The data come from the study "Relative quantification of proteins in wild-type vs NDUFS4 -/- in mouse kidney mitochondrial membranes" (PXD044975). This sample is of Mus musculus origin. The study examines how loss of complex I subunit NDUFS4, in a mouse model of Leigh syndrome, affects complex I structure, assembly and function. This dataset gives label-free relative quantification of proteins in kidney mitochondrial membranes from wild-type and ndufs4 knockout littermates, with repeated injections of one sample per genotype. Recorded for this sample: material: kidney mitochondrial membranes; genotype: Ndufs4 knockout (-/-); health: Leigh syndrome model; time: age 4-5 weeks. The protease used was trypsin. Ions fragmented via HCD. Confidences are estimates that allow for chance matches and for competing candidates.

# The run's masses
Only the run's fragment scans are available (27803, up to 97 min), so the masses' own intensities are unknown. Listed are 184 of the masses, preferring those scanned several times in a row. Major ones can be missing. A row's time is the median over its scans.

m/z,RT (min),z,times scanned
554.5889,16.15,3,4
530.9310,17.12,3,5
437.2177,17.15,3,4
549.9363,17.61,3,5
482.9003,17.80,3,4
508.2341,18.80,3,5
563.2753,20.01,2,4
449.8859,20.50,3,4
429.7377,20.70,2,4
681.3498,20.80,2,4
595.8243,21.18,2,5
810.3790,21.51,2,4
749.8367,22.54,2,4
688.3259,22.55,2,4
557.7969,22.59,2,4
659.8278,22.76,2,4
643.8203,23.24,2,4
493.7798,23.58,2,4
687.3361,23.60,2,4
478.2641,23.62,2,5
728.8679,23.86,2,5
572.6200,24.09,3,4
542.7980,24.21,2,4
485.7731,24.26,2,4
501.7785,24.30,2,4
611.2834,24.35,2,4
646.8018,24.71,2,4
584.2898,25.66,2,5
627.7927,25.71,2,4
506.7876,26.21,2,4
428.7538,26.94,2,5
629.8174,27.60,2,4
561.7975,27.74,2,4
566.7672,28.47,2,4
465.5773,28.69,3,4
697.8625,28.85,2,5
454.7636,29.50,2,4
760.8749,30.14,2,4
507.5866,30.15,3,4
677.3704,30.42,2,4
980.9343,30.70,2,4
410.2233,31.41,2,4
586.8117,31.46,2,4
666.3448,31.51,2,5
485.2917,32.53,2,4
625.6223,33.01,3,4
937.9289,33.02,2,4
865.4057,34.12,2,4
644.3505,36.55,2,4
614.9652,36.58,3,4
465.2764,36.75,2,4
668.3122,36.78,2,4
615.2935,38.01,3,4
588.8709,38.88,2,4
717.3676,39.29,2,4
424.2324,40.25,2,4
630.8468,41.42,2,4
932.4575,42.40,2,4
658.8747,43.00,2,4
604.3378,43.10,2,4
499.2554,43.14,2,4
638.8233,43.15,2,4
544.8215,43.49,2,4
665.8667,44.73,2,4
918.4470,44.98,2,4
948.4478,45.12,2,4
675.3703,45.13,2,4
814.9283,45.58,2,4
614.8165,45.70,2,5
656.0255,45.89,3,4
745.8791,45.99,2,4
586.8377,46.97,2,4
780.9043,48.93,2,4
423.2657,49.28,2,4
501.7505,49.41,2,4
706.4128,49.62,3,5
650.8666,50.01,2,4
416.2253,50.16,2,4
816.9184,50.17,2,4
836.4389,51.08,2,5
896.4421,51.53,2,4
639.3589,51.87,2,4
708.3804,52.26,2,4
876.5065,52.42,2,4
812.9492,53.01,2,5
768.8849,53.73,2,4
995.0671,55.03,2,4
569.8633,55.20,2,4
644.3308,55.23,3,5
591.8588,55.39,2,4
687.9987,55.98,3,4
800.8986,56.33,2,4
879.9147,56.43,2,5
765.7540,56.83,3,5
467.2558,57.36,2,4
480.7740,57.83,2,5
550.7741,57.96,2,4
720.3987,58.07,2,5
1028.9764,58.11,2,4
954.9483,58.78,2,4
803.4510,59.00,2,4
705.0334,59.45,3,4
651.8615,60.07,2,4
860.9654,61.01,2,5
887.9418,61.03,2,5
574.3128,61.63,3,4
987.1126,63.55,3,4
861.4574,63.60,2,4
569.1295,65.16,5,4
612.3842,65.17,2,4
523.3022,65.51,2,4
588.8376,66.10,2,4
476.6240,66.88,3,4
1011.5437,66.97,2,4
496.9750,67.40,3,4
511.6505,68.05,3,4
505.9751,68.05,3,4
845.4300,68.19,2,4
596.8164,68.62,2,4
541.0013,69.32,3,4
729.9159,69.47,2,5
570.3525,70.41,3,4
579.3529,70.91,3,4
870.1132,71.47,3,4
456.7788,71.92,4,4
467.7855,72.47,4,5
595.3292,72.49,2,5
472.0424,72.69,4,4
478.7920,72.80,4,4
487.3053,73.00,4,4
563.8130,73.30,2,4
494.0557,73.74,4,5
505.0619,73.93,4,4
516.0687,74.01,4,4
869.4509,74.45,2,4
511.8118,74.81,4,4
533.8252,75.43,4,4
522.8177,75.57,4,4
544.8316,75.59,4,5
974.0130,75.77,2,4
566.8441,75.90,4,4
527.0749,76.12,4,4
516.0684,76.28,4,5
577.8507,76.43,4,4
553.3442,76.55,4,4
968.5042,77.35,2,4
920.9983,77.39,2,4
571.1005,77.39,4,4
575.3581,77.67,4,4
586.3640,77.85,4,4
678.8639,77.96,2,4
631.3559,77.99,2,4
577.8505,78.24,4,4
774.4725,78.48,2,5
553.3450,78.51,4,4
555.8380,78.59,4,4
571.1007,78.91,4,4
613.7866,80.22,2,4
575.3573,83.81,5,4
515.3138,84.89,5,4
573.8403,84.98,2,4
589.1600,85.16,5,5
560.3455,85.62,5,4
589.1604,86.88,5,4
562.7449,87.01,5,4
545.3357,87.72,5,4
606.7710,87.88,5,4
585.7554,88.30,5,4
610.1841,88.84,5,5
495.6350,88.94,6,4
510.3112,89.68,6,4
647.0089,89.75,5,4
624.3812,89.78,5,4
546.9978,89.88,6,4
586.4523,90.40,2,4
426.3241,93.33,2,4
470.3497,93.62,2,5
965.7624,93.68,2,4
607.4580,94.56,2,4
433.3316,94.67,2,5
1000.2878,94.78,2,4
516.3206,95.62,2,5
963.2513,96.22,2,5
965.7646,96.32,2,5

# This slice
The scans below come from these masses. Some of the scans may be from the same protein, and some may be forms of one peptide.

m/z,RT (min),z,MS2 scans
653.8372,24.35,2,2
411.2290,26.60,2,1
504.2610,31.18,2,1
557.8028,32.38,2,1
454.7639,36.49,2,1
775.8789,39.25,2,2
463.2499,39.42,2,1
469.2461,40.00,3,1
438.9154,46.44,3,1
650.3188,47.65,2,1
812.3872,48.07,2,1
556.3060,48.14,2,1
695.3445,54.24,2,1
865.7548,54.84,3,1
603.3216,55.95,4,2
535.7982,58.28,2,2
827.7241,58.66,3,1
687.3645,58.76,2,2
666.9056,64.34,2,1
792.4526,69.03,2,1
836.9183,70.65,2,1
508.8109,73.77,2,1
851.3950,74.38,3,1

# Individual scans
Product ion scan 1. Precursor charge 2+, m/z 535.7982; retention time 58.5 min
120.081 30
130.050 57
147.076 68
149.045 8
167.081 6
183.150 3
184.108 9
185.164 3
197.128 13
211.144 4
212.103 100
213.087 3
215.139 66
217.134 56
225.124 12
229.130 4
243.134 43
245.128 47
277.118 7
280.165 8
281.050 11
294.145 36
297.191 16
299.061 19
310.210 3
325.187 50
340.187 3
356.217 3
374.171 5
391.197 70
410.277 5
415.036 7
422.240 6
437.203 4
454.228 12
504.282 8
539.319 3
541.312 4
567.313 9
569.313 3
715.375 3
Best match: ELIPNIPFQ (confident, 98%)
From: Pyruvate carboxylase, mitochondrial (Pc, Q05920)
Fragment ions: Imm-F = 120.081 | y1-NH3 = 130.050 | y1 = 147.076 | internal IP-CO = 183.150 | internal PN-CO = 184.108 | internal IP = 211.144 | internal PN = 212.103 | a2 = 215.139 | internal PF-CO = 217.134 | b2-H2O = 225.124 | b2 = 243.134 | internal PF = 245.128 | y2-NH3 = 277.118 | y2 = 294.145 | internal IPN = 325.187 | b3 = 356.217 | y3-NH3 = 374.171 | y3 = 391.197 | internal PNIP = 422.240 | y4 = 504.282 | a5 = 539.319 | b5 = 567.313 | y6 = 715.375

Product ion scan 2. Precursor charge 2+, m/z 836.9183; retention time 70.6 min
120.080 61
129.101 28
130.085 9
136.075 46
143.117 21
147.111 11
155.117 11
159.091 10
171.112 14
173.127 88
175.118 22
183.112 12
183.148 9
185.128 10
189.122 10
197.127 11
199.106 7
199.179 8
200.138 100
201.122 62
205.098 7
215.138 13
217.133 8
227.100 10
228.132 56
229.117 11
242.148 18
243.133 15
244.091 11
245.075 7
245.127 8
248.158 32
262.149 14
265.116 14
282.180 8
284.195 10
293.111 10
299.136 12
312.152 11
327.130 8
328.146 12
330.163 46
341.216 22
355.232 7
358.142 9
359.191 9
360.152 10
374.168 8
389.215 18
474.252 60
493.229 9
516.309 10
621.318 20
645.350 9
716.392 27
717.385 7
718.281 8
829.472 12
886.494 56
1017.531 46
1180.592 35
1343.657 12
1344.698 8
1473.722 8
Best match: SLEYYMGLAEELVR (confident, 99%)
From: Pyruvate carboxylase, mitochondrial (Pc, Q05920)
Fragment ions: Imm-Y = 136.075 | a2 = 173.127 | y1 = 175.118 | b2-H2O = 183.112 | b2 = 201.122 | internal GLA = 242.148 | b3-H2O = 312.152 | b3 = 330.163 | b4 = 493.229 | y4 = 516.309 | y5 = 645.350 | y6 = 716.392 | y7 = 829.472 | y8 = 886.494 | y9 = 1017.531 | y10 = 1180.592 | y11 = 1343.657

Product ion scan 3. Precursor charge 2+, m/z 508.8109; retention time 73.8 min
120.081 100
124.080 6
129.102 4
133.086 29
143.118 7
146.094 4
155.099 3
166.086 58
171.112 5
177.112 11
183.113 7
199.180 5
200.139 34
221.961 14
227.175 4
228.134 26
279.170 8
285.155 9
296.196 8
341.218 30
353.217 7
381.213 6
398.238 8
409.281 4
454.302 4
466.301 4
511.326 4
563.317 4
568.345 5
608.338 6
Best match: NLILNLGLF (confident, 99%)
From: Mitochondrial import receptor subunit TOM6 homolog (Tomm6, Q9CQN3)
Fragment ions: Imm-F = 120.081 | internal LG-CO = 143.118 | y1 = 166.086 | internal LG = 171.112 | internal LI-CO = 199.180 | a2 = 200.139 | internal LI = 227.175 | b2 = 228.134 | y2 = 279.170 | internal NLG = 285.155 | b3 = 341.218 | internal LNLG = 398.238 | b4 = 454.302 | y5 = 563.317 | b5 = 568.345

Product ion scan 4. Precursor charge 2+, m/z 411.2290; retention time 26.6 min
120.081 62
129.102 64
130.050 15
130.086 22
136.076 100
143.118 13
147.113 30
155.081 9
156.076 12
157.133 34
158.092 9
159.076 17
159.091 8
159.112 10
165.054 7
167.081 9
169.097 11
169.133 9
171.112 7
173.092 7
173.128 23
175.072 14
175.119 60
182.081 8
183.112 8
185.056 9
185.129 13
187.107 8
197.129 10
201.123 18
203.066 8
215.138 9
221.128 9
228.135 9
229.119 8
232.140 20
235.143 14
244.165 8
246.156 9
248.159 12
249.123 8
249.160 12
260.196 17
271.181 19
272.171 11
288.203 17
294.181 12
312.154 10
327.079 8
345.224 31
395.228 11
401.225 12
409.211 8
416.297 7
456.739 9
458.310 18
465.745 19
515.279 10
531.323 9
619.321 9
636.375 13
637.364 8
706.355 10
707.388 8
Best match: EAYLIGR (fairly confident, 90%)
From: Pyruvate carboxylase, mitochondrial (Pc, Q05920)
Fragment ions: Imm-Y = 136.076 | y1-NH3 = 158.092 | a2 = 173.092 | y1 = 175.119 | y2 = 232.140 | y3 = 345.224 | y4 = 458.310

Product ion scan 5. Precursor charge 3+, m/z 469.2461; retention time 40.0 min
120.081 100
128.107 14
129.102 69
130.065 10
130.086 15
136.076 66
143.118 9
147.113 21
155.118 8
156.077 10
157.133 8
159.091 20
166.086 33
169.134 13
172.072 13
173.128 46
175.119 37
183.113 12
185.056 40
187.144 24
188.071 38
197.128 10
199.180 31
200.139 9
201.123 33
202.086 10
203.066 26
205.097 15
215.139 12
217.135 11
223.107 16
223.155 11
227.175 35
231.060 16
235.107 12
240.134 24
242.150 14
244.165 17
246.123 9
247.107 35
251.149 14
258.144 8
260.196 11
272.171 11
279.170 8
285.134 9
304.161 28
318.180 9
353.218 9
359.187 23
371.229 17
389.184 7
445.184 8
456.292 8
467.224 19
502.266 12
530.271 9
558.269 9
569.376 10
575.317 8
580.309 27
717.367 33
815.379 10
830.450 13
Best match: QYGNILHLYER (confident, 99%)
From: Pyruvate carboxylase, mitochondrial (Pc, Q05920)
Fragment ions: Imm-Y = 136.076 | y1 = 175.119 | y2 = 304.161 | y5 2+ = 359.187 | b4-H2O = 445.184 | y3 = 467.224 | b5-H2O = 558.269 | y4 = 580.309 | y5 = 717.367 | y6 = 830.450

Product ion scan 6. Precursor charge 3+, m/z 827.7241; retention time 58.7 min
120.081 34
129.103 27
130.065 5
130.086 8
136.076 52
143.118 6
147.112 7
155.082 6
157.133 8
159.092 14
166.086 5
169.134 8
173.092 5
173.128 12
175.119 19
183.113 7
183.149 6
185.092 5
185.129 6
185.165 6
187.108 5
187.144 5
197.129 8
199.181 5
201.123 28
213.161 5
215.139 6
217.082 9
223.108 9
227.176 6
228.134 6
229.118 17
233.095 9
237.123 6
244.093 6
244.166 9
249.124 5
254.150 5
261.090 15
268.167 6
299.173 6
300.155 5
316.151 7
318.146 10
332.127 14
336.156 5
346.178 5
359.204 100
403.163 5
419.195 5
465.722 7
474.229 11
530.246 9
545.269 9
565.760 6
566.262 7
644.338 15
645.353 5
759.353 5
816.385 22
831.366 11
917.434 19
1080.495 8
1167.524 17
Best match: MEAAGSAGGVVEAAISYTGDVADPSR (confident, 99%)
From: Pyruvate carboxylase, mitochondrial (Pc, Q05920)
Fragment ions: Imm-Y = 136.076 | internal AI-CO = 157.133 | internal IS-CO = 173.128 | y1 = 175.119 | internal IS-H2O = 183.113 | internal PS = 185.092 | internal AI = 185.129 | internal IS = 201.123 | internal VE = 229.118 | a2 = 233.095 | b2 = 261.090 | internal VEA = 300.155 | b3 = 332.127 | y3 = 359.204 | b4 = 403.163 | y4 = 474.229 | y5 = 545.269 | y6 = 644.338 | y7 = 759.353 | y8 = 816.385 | b10 = 831.366 | y9 = 917.434 | y10 = 1080.495 | y11 = 1167.524

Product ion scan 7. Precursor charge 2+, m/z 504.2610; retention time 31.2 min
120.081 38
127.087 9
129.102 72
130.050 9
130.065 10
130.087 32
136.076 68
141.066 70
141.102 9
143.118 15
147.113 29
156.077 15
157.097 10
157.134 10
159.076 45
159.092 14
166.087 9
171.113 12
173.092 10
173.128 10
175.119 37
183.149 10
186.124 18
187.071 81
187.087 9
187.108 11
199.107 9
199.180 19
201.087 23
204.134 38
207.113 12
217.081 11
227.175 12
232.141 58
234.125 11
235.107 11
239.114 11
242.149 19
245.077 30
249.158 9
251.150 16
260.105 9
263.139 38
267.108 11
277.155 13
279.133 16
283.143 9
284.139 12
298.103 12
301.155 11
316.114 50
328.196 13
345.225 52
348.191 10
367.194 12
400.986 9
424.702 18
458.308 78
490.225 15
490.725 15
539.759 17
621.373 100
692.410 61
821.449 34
Relative to scan 4, this peptide measures about 186.06 Da heavier. The peaks in common include scan 4's y1, y2, y3 and y4.
Best match: ADEAYLIGR (confident, 99%)
From: Pyruvate carboxylase, mitochondrial (Pc, Q05920)
Fragment ions: Imm-Y = 136.076 | internal IG-CO = 143.118 | a2 = 159.076 | internal IG = 171.113 | internal EA-CO = 173.092 | y1 = 175.119 | b2 = 187.071 | internal LI-CO = 199.180 | internal EA = 201.087 | internal AY-CO = 207.113 | internal DE-CO = 217.081 | internal LI = 227.175 | y2 = 232.141 | internal AY = 235.107 | internal DE = 245.077 | internal YL-CO = 249.158 | internal YL = 277.155 | b3-H2O = 298.103 | b3 = 316.114 | y3-NH3 = 328.196 | y3 = 345.225 | internal AYL = 348.191 | y4 = 458.308 | y5 = 621.373 | y6 = 692.410 | y7 = 821.449

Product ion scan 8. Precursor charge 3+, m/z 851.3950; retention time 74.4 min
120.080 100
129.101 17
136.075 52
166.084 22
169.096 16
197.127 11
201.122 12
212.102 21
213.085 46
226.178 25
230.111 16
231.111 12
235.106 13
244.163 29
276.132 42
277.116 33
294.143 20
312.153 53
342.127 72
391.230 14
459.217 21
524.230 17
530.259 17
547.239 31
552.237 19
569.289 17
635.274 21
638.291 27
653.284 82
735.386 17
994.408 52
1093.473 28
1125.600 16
Best match: HGEEVTPEDVLSAAMYPDVFAQF (fairly confident, 90%)
From: Pyruvate carboxylase, mitochondrial (Pc, Q05920)
Fragment ions: Imm-F = 120.080 | Imm-Y = 136.075 | y1 = 166.084 | internal VT = 201.122 | internal SAA-H2O = 212.102 | internal PD = 213.085 | internal SAA = 230.111 | y2-H2O = 276.132 | y2-NH3 = 277.116 | y2 = 294.143 | internal PDV = 312.153 | internal PED = 342.127 | internal PDVFA = 530.259 | b10 2+ = 547.239 | b5 = 552.237 | b6-H2O = 635.274 | b12-H2O 2+ = 638.291 | b6 = 653.284 | b9 = 994.408 | b10 = 1093.473

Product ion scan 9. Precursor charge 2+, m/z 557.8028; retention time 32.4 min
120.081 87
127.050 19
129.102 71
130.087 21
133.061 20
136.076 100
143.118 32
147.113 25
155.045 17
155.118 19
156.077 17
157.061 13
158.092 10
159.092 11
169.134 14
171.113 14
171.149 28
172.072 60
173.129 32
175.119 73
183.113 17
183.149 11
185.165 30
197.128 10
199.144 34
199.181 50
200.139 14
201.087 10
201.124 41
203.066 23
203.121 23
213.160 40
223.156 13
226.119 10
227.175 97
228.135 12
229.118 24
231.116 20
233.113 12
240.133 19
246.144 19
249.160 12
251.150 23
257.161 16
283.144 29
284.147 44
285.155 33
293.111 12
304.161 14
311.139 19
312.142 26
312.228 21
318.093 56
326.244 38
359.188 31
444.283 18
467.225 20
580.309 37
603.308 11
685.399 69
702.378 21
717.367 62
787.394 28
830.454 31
Compared with scan 5, this peptide measures about 291.13 Da lighter. Recurring here: scan 5's y1, y2, y3, y4, y5, y5 2+ and y6.
Best match: GNILHLYER (confident, 99%)
From: Pyruvate carboxylase, mitochondrial (Pc, Q05920)
Fragment ions: Imm-Y = 136.076 | b2-NH3 = 155.045 | y1-NH3 = 158.092 | b2 = 172.072 | y1 = 175.119 | a3 = 257.161 | b3 = 285.155 | y2 = 304.161 | y5 2+ = 359.188 | y3 = 467.225 | y4 = 580.309 | y5 = 717.367 | y6 = 830.454

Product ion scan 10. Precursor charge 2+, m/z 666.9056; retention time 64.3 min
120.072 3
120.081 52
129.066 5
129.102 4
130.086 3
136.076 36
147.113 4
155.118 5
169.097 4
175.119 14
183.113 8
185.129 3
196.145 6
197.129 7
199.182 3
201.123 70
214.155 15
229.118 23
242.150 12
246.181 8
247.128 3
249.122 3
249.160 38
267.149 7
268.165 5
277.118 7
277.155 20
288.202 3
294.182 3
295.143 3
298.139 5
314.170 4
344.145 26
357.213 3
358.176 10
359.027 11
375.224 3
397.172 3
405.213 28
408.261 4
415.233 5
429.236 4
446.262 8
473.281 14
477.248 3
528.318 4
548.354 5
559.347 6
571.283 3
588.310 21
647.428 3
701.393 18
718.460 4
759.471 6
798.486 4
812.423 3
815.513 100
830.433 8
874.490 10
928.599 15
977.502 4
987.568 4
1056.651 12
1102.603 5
Best match: YLQIPAVFILR (confident, 99%)
From: UDP-glucuronosyltransferase 1-2 (Ugt1a2, P70691)
Fragment ions: Imm-F = 120.081 | Imm-Y = 136.076 | internal PA = 169.097 | y1 = 175.119 | internal LQ-CO = 214.155 | internal LQ = 242.150 | a2 = 249.160 | internal PAV = 268.165 | b2 = 277.155 | y2 = 288.202 | b3 = 405.213 | y7 2+ = 408.261 | internal PAVF = 415.233 | internal PAVFI = 528.318 | y4 = 548.354 | y5 = 647.428 | y6 = 718.460 | y7-NH3 = 798.486 | y7 = 815.513 | y8 = 928.599 | y9 = 1056.651

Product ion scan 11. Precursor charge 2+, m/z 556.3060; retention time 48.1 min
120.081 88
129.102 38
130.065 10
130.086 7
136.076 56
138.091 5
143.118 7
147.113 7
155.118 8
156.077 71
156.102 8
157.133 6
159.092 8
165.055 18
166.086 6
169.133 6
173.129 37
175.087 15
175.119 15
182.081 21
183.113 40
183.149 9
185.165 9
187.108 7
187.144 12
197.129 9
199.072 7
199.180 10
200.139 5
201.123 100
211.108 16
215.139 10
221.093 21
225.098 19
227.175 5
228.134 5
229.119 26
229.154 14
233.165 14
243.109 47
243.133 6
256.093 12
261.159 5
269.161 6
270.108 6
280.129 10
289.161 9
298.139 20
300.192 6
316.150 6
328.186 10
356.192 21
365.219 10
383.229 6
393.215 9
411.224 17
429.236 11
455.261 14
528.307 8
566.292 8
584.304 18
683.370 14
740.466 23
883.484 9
Best match: EVSLVEVLSH (confident, 99%)
From: UDP-glucuronosyltransferase 1-2 (Ugt1a2, P70691)
Fragment ions: y1 = 156.077 | a2 = 201.123 | b2-H2O = 211.108 | y2-H2O = 225.098 | b2 = 229.119 | y2 = 243.109 | b3-H2O = 298.139 | internal VSL = 300.192 | b3 = 316.150 | internal VEV = 328.186 | y3 = 356.192 | b4-H2O = 411.224 | b4 = 429.236 | y4 = 455.261 | b5 = 528.307 | y5-H2O = 566.292 | y5 = 584.304 | y6 = 683.370 | y8 = 883.484

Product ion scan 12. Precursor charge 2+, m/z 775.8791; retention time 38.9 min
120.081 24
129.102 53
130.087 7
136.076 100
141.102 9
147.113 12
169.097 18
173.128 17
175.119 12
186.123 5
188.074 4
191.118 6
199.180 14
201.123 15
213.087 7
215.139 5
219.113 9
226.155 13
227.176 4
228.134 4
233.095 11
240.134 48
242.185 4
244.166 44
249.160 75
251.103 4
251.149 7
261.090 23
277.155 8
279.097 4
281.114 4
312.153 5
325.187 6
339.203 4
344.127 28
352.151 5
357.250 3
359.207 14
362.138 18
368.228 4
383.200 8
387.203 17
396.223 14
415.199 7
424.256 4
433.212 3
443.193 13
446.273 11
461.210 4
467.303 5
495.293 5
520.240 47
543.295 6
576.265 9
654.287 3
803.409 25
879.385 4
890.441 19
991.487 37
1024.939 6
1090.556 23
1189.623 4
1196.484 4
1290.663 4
Best match: METVVTSPMEGTIR (confident, 99%)
From: Pyruvate carboxylase, mitochondrial (Pc, Q05920)
Fragment ions: y1 = 175.119 | a2 = 233.095 | b2 = 261.090 | b3-H2O = 344.127 | b3 = 362.138 | a4 = 433.212 | b4-H2O = 443.193 | y4 = 446.273 | b4 = 461.210 | y7 = 803.409 | y8 = 890.441 | y9 = 991.487 | y10 = 1090.556 | y11 = 1189.623 | y12 = 1290.663

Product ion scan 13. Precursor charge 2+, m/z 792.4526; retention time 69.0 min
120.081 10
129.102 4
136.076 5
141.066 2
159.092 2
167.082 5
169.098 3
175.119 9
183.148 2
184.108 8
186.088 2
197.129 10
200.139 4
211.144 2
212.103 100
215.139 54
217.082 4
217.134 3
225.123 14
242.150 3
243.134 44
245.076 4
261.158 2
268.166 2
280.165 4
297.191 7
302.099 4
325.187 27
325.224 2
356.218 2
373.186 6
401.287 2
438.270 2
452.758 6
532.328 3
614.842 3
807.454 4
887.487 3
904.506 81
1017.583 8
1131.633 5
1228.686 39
Against scan 1, this peptide measures about 513.31 Da heavier. The peaks in common include that scan's b2 and b3. Shifted by that mass: that scan's y2 to 807.454 (y6 here), y3 to 904.506 (y7 here), y4 to 1017.583 (y8 here), y6 to 1228.686 (y10 here).
Best match: ELIPNIPFQMLLR (confident, 99%)
From: Pyruvate carboxylase, mitochondrial (Pc, Q05920)
Fragment ions: Imm-F = 120.081 | y1 = 175.119 | internal IP-CO = 183.148 | internal PN-CO = 184.108 | internal IP = 211.144 | internal PN = 212.103 | a2 = 215.139 | b2-H2O = 225.123 | b2 = 243.134 | internal IPN = 325.187 | b3 = 356.218 | internal PFQ = 373.186 | y3 = 401.287 | internal LIPN = 438.270 | y7 2+ = 452.758 | y4 = 532.328 | y10 2+ = 614.842 | y6 = 807.454 | y7-NH3 = 887.487 | y7 = 904.506 | y8 = 1017.583 | y9 = 1131.633 | y10 = 1228.686

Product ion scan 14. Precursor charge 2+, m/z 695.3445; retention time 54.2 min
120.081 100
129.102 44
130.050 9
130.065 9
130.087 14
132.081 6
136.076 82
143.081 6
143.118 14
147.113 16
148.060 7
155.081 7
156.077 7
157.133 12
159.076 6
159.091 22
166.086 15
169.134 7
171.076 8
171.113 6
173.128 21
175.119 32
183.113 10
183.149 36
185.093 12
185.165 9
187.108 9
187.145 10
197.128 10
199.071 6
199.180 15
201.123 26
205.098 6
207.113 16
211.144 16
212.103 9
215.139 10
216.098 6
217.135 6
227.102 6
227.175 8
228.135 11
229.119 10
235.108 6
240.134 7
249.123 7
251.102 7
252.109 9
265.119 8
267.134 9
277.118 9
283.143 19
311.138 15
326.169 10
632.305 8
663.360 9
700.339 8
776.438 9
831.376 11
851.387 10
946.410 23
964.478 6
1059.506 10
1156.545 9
Best match: NHQGLLLMDTTF (leaning, 75%); alternatively another sequence or form (doubtful, 25%)
From: Pyruvate carboxylase, mitochondrial (Pc, Q05920), if the peptide is right
Fragment ions: Imm-F = 120.081 | y1 = 166.086 | y2-H2O = 249.123 | b2 = 252.109 | y2 = 267.134 | b6 = 663.360 | b7 = 776.438

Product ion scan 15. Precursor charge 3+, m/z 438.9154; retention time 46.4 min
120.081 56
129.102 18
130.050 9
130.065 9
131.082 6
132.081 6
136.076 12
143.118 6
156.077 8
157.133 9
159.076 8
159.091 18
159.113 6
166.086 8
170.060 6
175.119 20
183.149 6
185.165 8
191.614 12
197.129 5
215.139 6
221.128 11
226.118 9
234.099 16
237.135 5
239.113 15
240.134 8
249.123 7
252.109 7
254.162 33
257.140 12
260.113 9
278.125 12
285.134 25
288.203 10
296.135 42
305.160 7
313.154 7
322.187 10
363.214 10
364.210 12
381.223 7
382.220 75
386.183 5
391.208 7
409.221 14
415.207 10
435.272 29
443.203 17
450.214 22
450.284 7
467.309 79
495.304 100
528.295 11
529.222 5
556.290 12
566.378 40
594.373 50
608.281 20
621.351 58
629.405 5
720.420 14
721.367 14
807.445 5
Best match: VLSHASVWLFR (confident, 99%)
From: UDP-glucuronosyltransferase 1-2 (Ugt1a2, P70691)
Fragment ions: Imm-F = 120.081 | Imm-W = 159.091 | y1 = 175.119 | a2 = 185.165 | internal SHA-H2O = 278.125 | internal SHA = 296.135 | y2-NH3 = 305.160 | y2 = 322.187 | internal LSHA = 409.221 | y3 = 435.272 | y4 = 621.351 | y5 = 720.420 | y6 = 807.445

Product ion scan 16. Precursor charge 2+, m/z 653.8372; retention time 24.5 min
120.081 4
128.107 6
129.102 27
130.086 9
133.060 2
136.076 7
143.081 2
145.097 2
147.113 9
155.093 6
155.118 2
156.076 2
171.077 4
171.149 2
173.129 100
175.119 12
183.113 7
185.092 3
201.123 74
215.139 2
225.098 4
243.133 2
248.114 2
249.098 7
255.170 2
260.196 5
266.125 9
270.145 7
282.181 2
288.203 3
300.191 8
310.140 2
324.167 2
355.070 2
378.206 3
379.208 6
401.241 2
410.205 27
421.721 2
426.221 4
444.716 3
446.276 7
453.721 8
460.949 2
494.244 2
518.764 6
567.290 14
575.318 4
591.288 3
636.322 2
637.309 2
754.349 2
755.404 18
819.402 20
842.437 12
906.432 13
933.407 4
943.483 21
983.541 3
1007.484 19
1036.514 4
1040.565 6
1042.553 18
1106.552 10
Best match: TVVTSPM(+15.99)EGTIR (confident, 99%)
From: Pyruvate carboxylase, mitochondrial (Pc, Q05920)
Fragment ions: a2 = 173.129 | y1 = 175.119 | b2-H2O = 183.113 | internal SP = 185.092 | b2 = 201.123 | internal TI = 215.139 | b3-H2O = 282.181 | y2 = 288.203 | b3 = 300.191 | y7-CH4SO 2+ = 378.206 | b4 = 401.241 | y7 2+ = 410.205 | y8-CH4SO 2+ = 421.721 | y8-H2O 2+ = 444.716 | y4 = 446.276 | y8 2+ = 453.721 | y5 = 575.318 | y7-CH4SO = 755.404 | y7 = 819.402 | y8-CH4SO = 842.437 | y8 = 906.432 | y9-CH4SO = 943.483 | y9 = 1007.484 | y10-CH4SO = 1042.553 | y10 = 1106.552

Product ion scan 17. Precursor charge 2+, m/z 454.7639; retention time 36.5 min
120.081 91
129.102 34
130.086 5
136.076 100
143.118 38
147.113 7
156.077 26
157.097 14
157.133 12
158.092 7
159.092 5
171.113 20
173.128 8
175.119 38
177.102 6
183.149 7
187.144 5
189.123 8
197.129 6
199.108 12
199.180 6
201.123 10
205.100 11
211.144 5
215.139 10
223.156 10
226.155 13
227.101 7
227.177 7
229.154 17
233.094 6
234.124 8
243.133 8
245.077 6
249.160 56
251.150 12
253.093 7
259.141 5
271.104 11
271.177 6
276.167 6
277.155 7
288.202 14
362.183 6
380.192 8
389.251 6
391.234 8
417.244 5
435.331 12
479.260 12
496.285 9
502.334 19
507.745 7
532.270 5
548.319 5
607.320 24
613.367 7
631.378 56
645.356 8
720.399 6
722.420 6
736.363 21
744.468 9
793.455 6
Best match: HIEVQILG (leaning, 75%); alternatively another sequence or form (doubtful, 25%)
From: Pyruvate carboxylase, mitochondrial (Pc, Q05920), if the peptide is right
Fragment ions: y2-H2O = 171.113 | y2 = 189.123 | a2 = 223.156 | b2 = 251.150 | b3-H2O = 362.183 | b3 = 380.192 | b7 2+ = 417.244 | b4 = 479.260 | b5 = 607.320 | b6 = 720.399

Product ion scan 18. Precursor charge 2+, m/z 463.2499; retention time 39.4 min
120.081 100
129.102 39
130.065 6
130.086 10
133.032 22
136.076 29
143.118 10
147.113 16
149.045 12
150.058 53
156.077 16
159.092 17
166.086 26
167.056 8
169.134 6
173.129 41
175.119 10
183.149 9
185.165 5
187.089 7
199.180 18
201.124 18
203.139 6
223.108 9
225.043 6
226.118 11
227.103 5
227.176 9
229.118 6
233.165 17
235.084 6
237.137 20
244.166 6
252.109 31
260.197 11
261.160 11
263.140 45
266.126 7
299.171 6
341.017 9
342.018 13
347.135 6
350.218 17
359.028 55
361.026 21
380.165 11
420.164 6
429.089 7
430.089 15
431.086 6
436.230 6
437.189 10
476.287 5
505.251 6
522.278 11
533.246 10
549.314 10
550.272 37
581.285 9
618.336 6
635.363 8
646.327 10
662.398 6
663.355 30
Best match: NHQGLLLM (confident, 99%)
From: Pyruvate carboxylase, mitochondrial (Pc, Q05920)
Fragment ions: y1 = 150.058 | b2-NH3 = 235.084 | b2 = 252.109 | y2 = 263.140 | internal QGL = 299.171 | b3 = 380.165 | b4-NH3 = 420.164 | internal HQGL = 436.230 | b4 = 437.189 | a5 = 522.278 | b5-NH3 = 533.246 | b5 = 550.272 | a6 = 635.363 | b6-NH3 = 646.327 | b6 = 663.355

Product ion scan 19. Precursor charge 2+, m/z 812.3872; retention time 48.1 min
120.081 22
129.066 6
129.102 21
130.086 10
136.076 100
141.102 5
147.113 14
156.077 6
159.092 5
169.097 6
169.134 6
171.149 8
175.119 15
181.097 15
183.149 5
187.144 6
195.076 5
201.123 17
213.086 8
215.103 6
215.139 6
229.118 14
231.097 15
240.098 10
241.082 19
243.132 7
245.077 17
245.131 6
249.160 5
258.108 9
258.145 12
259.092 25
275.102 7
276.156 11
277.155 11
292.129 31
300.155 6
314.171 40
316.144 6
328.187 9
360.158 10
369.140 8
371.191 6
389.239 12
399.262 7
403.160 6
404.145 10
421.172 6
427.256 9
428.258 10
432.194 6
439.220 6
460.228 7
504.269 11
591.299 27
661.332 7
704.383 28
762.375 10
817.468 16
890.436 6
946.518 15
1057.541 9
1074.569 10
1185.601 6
Best match: EEYQQEILSDIEK (fairly confident, 90%)
From: UDP-glucuronosyltransferase 1-2 (Ugt1a2, P70691)
Fragment ions: y1-H2O = 129.102 | y1-NH3 = 130.086 | Imm-Y = 136.076 | y1 = 147.113 | internal LS = 201.123 | internal EI-CO = 215.139 | internal DI = 229.118 | a2 = 231.097 | internal QE-H2O = 240.098 | b2-H2O = 241.082 | internal EI = 243.132 | internal QE = 258.108 | y2-H2O = 258.145 | b2 = 259.092 | y2 = 276.156 | internal YQ = 292.129 | internal QEI = 371.191 | y3 = 389.239 | internal EYQ-H2O = 403.160 | b3-H2O = 404.145 | internal EYQ = 421.172 | y4 = 504.269 | y5 = 591.299 | y6 = 704.383 | y7 = 817.468 | y8 = 946.518 | y9-NH3 = 1057.541 | y9 = 1074.569 | y10-NH3 = 1185.601

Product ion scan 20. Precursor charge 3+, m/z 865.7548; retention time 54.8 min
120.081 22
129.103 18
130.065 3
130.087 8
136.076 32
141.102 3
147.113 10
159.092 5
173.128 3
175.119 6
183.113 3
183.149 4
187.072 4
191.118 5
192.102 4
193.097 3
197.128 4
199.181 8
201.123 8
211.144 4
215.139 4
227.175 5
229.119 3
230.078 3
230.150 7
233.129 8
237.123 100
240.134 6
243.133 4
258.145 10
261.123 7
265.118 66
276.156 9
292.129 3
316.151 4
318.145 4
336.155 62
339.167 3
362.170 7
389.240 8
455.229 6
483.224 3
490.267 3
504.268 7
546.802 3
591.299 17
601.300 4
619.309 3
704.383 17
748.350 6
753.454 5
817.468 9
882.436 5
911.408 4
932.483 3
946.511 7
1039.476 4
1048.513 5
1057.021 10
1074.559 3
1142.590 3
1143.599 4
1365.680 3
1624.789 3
Against scan 19, this peptide measures about 971.48 Da heavier. Shared peaks include scan 19's y2, y3, y4, y5, y6, y7, y8 and y9.
Best match: TYAFPYTKEEYQQEILSDIEK (confident, 99%)
From: UDP-glucuronosyltransferase 1-2 (Ugt1a2, P70691)
Fragment ions: Imm-F = 120.081 | y1-H2O = 129.103 | y1-NH3 = 130.087 | Imm-Y = 136.076 | y1 = 147.113 | internal LS-CO = 173.128 | internal LS-H2O = 183.113 | internal IL-CO = 199.181 | internal LS = 201.123 | internal EI-CO = 215.139 | internal IL = 227.175 | internal DI = 229.119 | internal TK = 230.150 | internal PY-CO = 233.129 | a2 = 237.123 | internal EI = 243.133 | y2-H2O = 258.145 | internal PY = 261.123 | b2 = 265.118 | y2 = 276.156 | internal YQ = 292.129 | internal LSD = 316.151 | b3-H2O = 318.145 | b3 = 336.155 | internal PYT = 362.170 | y3 = 389.240 | a4 = 455.229 | b4 = 483.224 | internal PYTK = 490.267 | y4 = 504.268 | y5 = 591.299 | internal PYTKE = 619.309 | y6 = 704.383 | internal PYTKEE = 748.350 | y7 = 817.468 | y8 = 946.511 | y17-NH3 2+ = 1048.513 | y17 2+ = 1057.021 | y9 = 1074.559 | y11 = 1365.680

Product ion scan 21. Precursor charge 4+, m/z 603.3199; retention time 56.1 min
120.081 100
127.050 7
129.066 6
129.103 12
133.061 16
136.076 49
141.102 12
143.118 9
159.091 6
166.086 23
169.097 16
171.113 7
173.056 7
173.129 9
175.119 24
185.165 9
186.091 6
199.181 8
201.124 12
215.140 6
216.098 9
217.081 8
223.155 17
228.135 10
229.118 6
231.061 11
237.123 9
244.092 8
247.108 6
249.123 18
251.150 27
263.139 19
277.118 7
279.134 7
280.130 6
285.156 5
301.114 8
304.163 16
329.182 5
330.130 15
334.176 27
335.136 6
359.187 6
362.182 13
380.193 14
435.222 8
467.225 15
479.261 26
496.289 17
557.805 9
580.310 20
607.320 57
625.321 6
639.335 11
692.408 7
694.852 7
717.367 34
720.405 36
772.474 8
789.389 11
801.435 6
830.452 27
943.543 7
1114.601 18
Relative to scan 5, the neutral mass is about 1004.53 Da heavier. Recurring here: that scan's y1, y2, y3, y4, y5, y5 2+ and y6.
Best match: HIEVQILGDQYGNILHLYER (confident, 99%)
From: Pyruvate carboxylase, mitochondrial (Pc, Q05920)
Fragment ions: Imm-Y = 136.076 | internal LG-CO = 143.118 | internal LG = 171.113 | internal GD = 173.056 | y1 = 175.119 | internal EV-CO = 201.124 | internal DQ-CO = 216.098 | a2 = 223.155 | internal VQ = 228.135 | internal EV = 229.118 | internal DQ = 244.092 | b2 = 251.150 | internal GNI = 285.156 | internal GDQ = 301.114 | y2 = 304.163 | internal YGN = 335.136 | y5 2+ = 359.187 | b3-H2O = 362.182 | b3 = 380.193 | y3 = 467.225 | b4 = 479.261 | y9 2+ = 557.805 | y4 = 580.310 | b5 = 607.320 | y10 2+ = 639.335 | a6 = 692.408 | y11-NH3 2+ = 694.852 | y5 = 717.367 | b6 = 720.405 | y13 2+ = 789.389 | y6 = 830.452 | y7 = 943.543 | y9 = 1114.601

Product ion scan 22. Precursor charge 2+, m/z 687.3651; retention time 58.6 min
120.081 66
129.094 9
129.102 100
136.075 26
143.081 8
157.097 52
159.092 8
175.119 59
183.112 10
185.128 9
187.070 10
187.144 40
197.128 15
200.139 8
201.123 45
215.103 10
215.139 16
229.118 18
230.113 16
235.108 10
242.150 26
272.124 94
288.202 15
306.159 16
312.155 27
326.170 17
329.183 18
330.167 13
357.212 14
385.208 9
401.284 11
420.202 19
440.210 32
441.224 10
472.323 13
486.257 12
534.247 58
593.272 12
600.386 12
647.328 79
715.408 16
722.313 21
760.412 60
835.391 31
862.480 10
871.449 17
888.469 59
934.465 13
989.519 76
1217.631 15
Best match: GVDLTQLLNNMR (confident, 99%)
From: Keratin, type I cytoskeletal 10 (KRT10, P13645, Homo sapiens) (or a close relative), a common contaminant
Fragment ions: a2 = 129.102 | b2 = 157.097 | y1 = 175.119 | internal LT-CO = 187.144 | internal LT-H2O = 197.128 | internal DL-CO = 201.123 | internal VD = 215.103 | internal LT = 215.139 | internal DL = 229.118 | internal TQ = 230.113 | internal QL = 242.150 | b3 = 272.124 | y2 = 306.159 | internal DLT-H2O = 312.155 | internal DLT = 330.167 | a4 = 357.212 | b4 = 385.208 | y3 = 420.202 | b5 = 486.257 | y4 = 534.247 | y5 = 647.328 | y6 = 760.412 | y7-NH3 = 871.449 | y7 = 888.469 | y8 = 989.519 | y10 = 1217.631

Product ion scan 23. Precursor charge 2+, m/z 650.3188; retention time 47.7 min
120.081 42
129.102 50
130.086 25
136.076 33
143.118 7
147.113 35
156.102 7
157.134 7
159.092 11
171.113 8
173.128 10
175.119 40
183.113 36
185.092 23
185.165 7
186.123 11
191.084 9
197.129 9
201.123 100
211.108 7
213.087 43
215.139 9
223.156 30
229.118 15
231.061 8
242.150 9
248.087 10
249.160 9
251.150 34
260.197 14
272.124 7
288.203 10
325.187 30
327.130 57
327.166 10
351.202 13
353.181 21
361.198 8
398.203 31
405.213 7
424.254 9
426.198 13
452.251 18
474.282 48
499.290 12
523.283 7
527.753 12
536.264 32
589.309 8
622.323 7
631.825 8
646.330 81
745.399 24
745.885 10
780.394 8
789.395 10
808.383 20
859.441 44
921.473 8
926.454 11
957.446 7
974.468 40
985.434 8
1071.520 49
Best match: EVPDNVGDWLR (confident, 99%)
From: Mitochondrial import receptor subunit TOM6 homolog (Tomm6, Q9CQN3)
Fragment ions: Imm-W = 159.092 | y1 = 175.119 | a2 = 201.123 | b2-H2O = 211.108 | b2 = 229.118 | internal VGD = 272.124 | y2 = 288.203 | internal PDN = 327.130 | internal VPDN = 426.198 | y3 = 474.282 | y9-NH3 2+ = 527.753 | y9 2+ = 536.264 | y4 = 589.309 | y5 = 646.330 | y6 = 745.399 | y7 = 859.441 | y8-NH3 = 957.446 | y8 = 974.468 | y9 = 1071.520

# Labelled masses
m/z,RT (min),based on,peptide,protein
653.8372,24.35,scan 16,TVVTSPM(+15.99)EGTIR,Pc
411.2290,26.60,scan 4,EAYLIGR,Pc
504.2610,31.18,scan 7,ADEAYLIGR,Pc
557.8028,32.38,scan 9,GNILHLYER,Pc
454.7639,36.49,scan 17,HIEVQILG (uncertain),"Pc, if the peptide is right"
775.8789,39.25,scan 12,METVVTSPMEGTIR,Pc
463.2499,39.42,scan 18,NHQGLLLM,Pc
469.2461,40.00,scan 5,QYGNILHLYER,Pc
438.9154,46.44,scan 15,VLSHASVWLFR,Ugt1a2
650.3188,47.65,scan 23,EVPDNVGDWLR,Tomm6
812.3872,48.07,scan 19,EEYQQEILSDIEK,Ugt1a2
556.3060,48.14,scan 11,EVSLVEVLSH,Ugt1a2
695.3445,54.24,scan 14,NHQGLLLMDTTF (uncertain),"Pc, if the peptide is right"
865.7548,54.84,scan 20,TYAFPYTKEEYQQEILSDIEK,Ugt1a2
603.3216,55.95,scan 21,HIEVQILGDQYGNILHLYER,Pc
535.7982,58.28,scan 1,ELIPNIPFQ,Pc
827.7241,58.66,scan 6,MEAAGSAGGVVEAAISYTGDVADPSR,Pc
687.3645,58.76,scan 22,GVDLTQLLNNMR,"KRT10 of Homo sapiens (or a close relative), a contaminant"
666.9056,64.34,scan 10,YLQIPAVFILR,Ugt1a2
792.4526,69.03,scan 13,ELIPNIPFQMLLR,Pc
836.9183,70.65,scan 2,SLEYYMGLAEELVR,Pc
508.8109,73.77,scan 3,NLILNLGLF,Tomm6
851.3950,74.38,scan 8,HGEEVTPEDVLSAAMYPDVFAQF,Pc

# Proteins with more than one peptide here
- Scans 1, 2, 4, 5, 6, 7, 8, 9, 12, 13, 16, 18 and 21: 13 peptides of Pyruvate carboxylase, mitochondrial (Pc, Q05920). These scans cover residues 80-88, 244-263, 559-566, 632-644, 690-715, 719-732, 998-1020 and 1145-1158 of its 1178 residues. Scans 14 and 17 may belong here too.
- Scans 3 and 23: 2 peptides of Mitochondrial import receptor subunit TOM6 homolog (Tomm6, Q9CQN3). These scans cover residues 19-29 and 44-52 of its 74 residues.
- Scans 10, 11, 15, 19 and 20: 5 peptides of UDP-glucuronosyltransferase 1-2 (Ugt1a2, P70691). These scans cover residues 78-98, 163-173 and 241-257 of its 533 residues.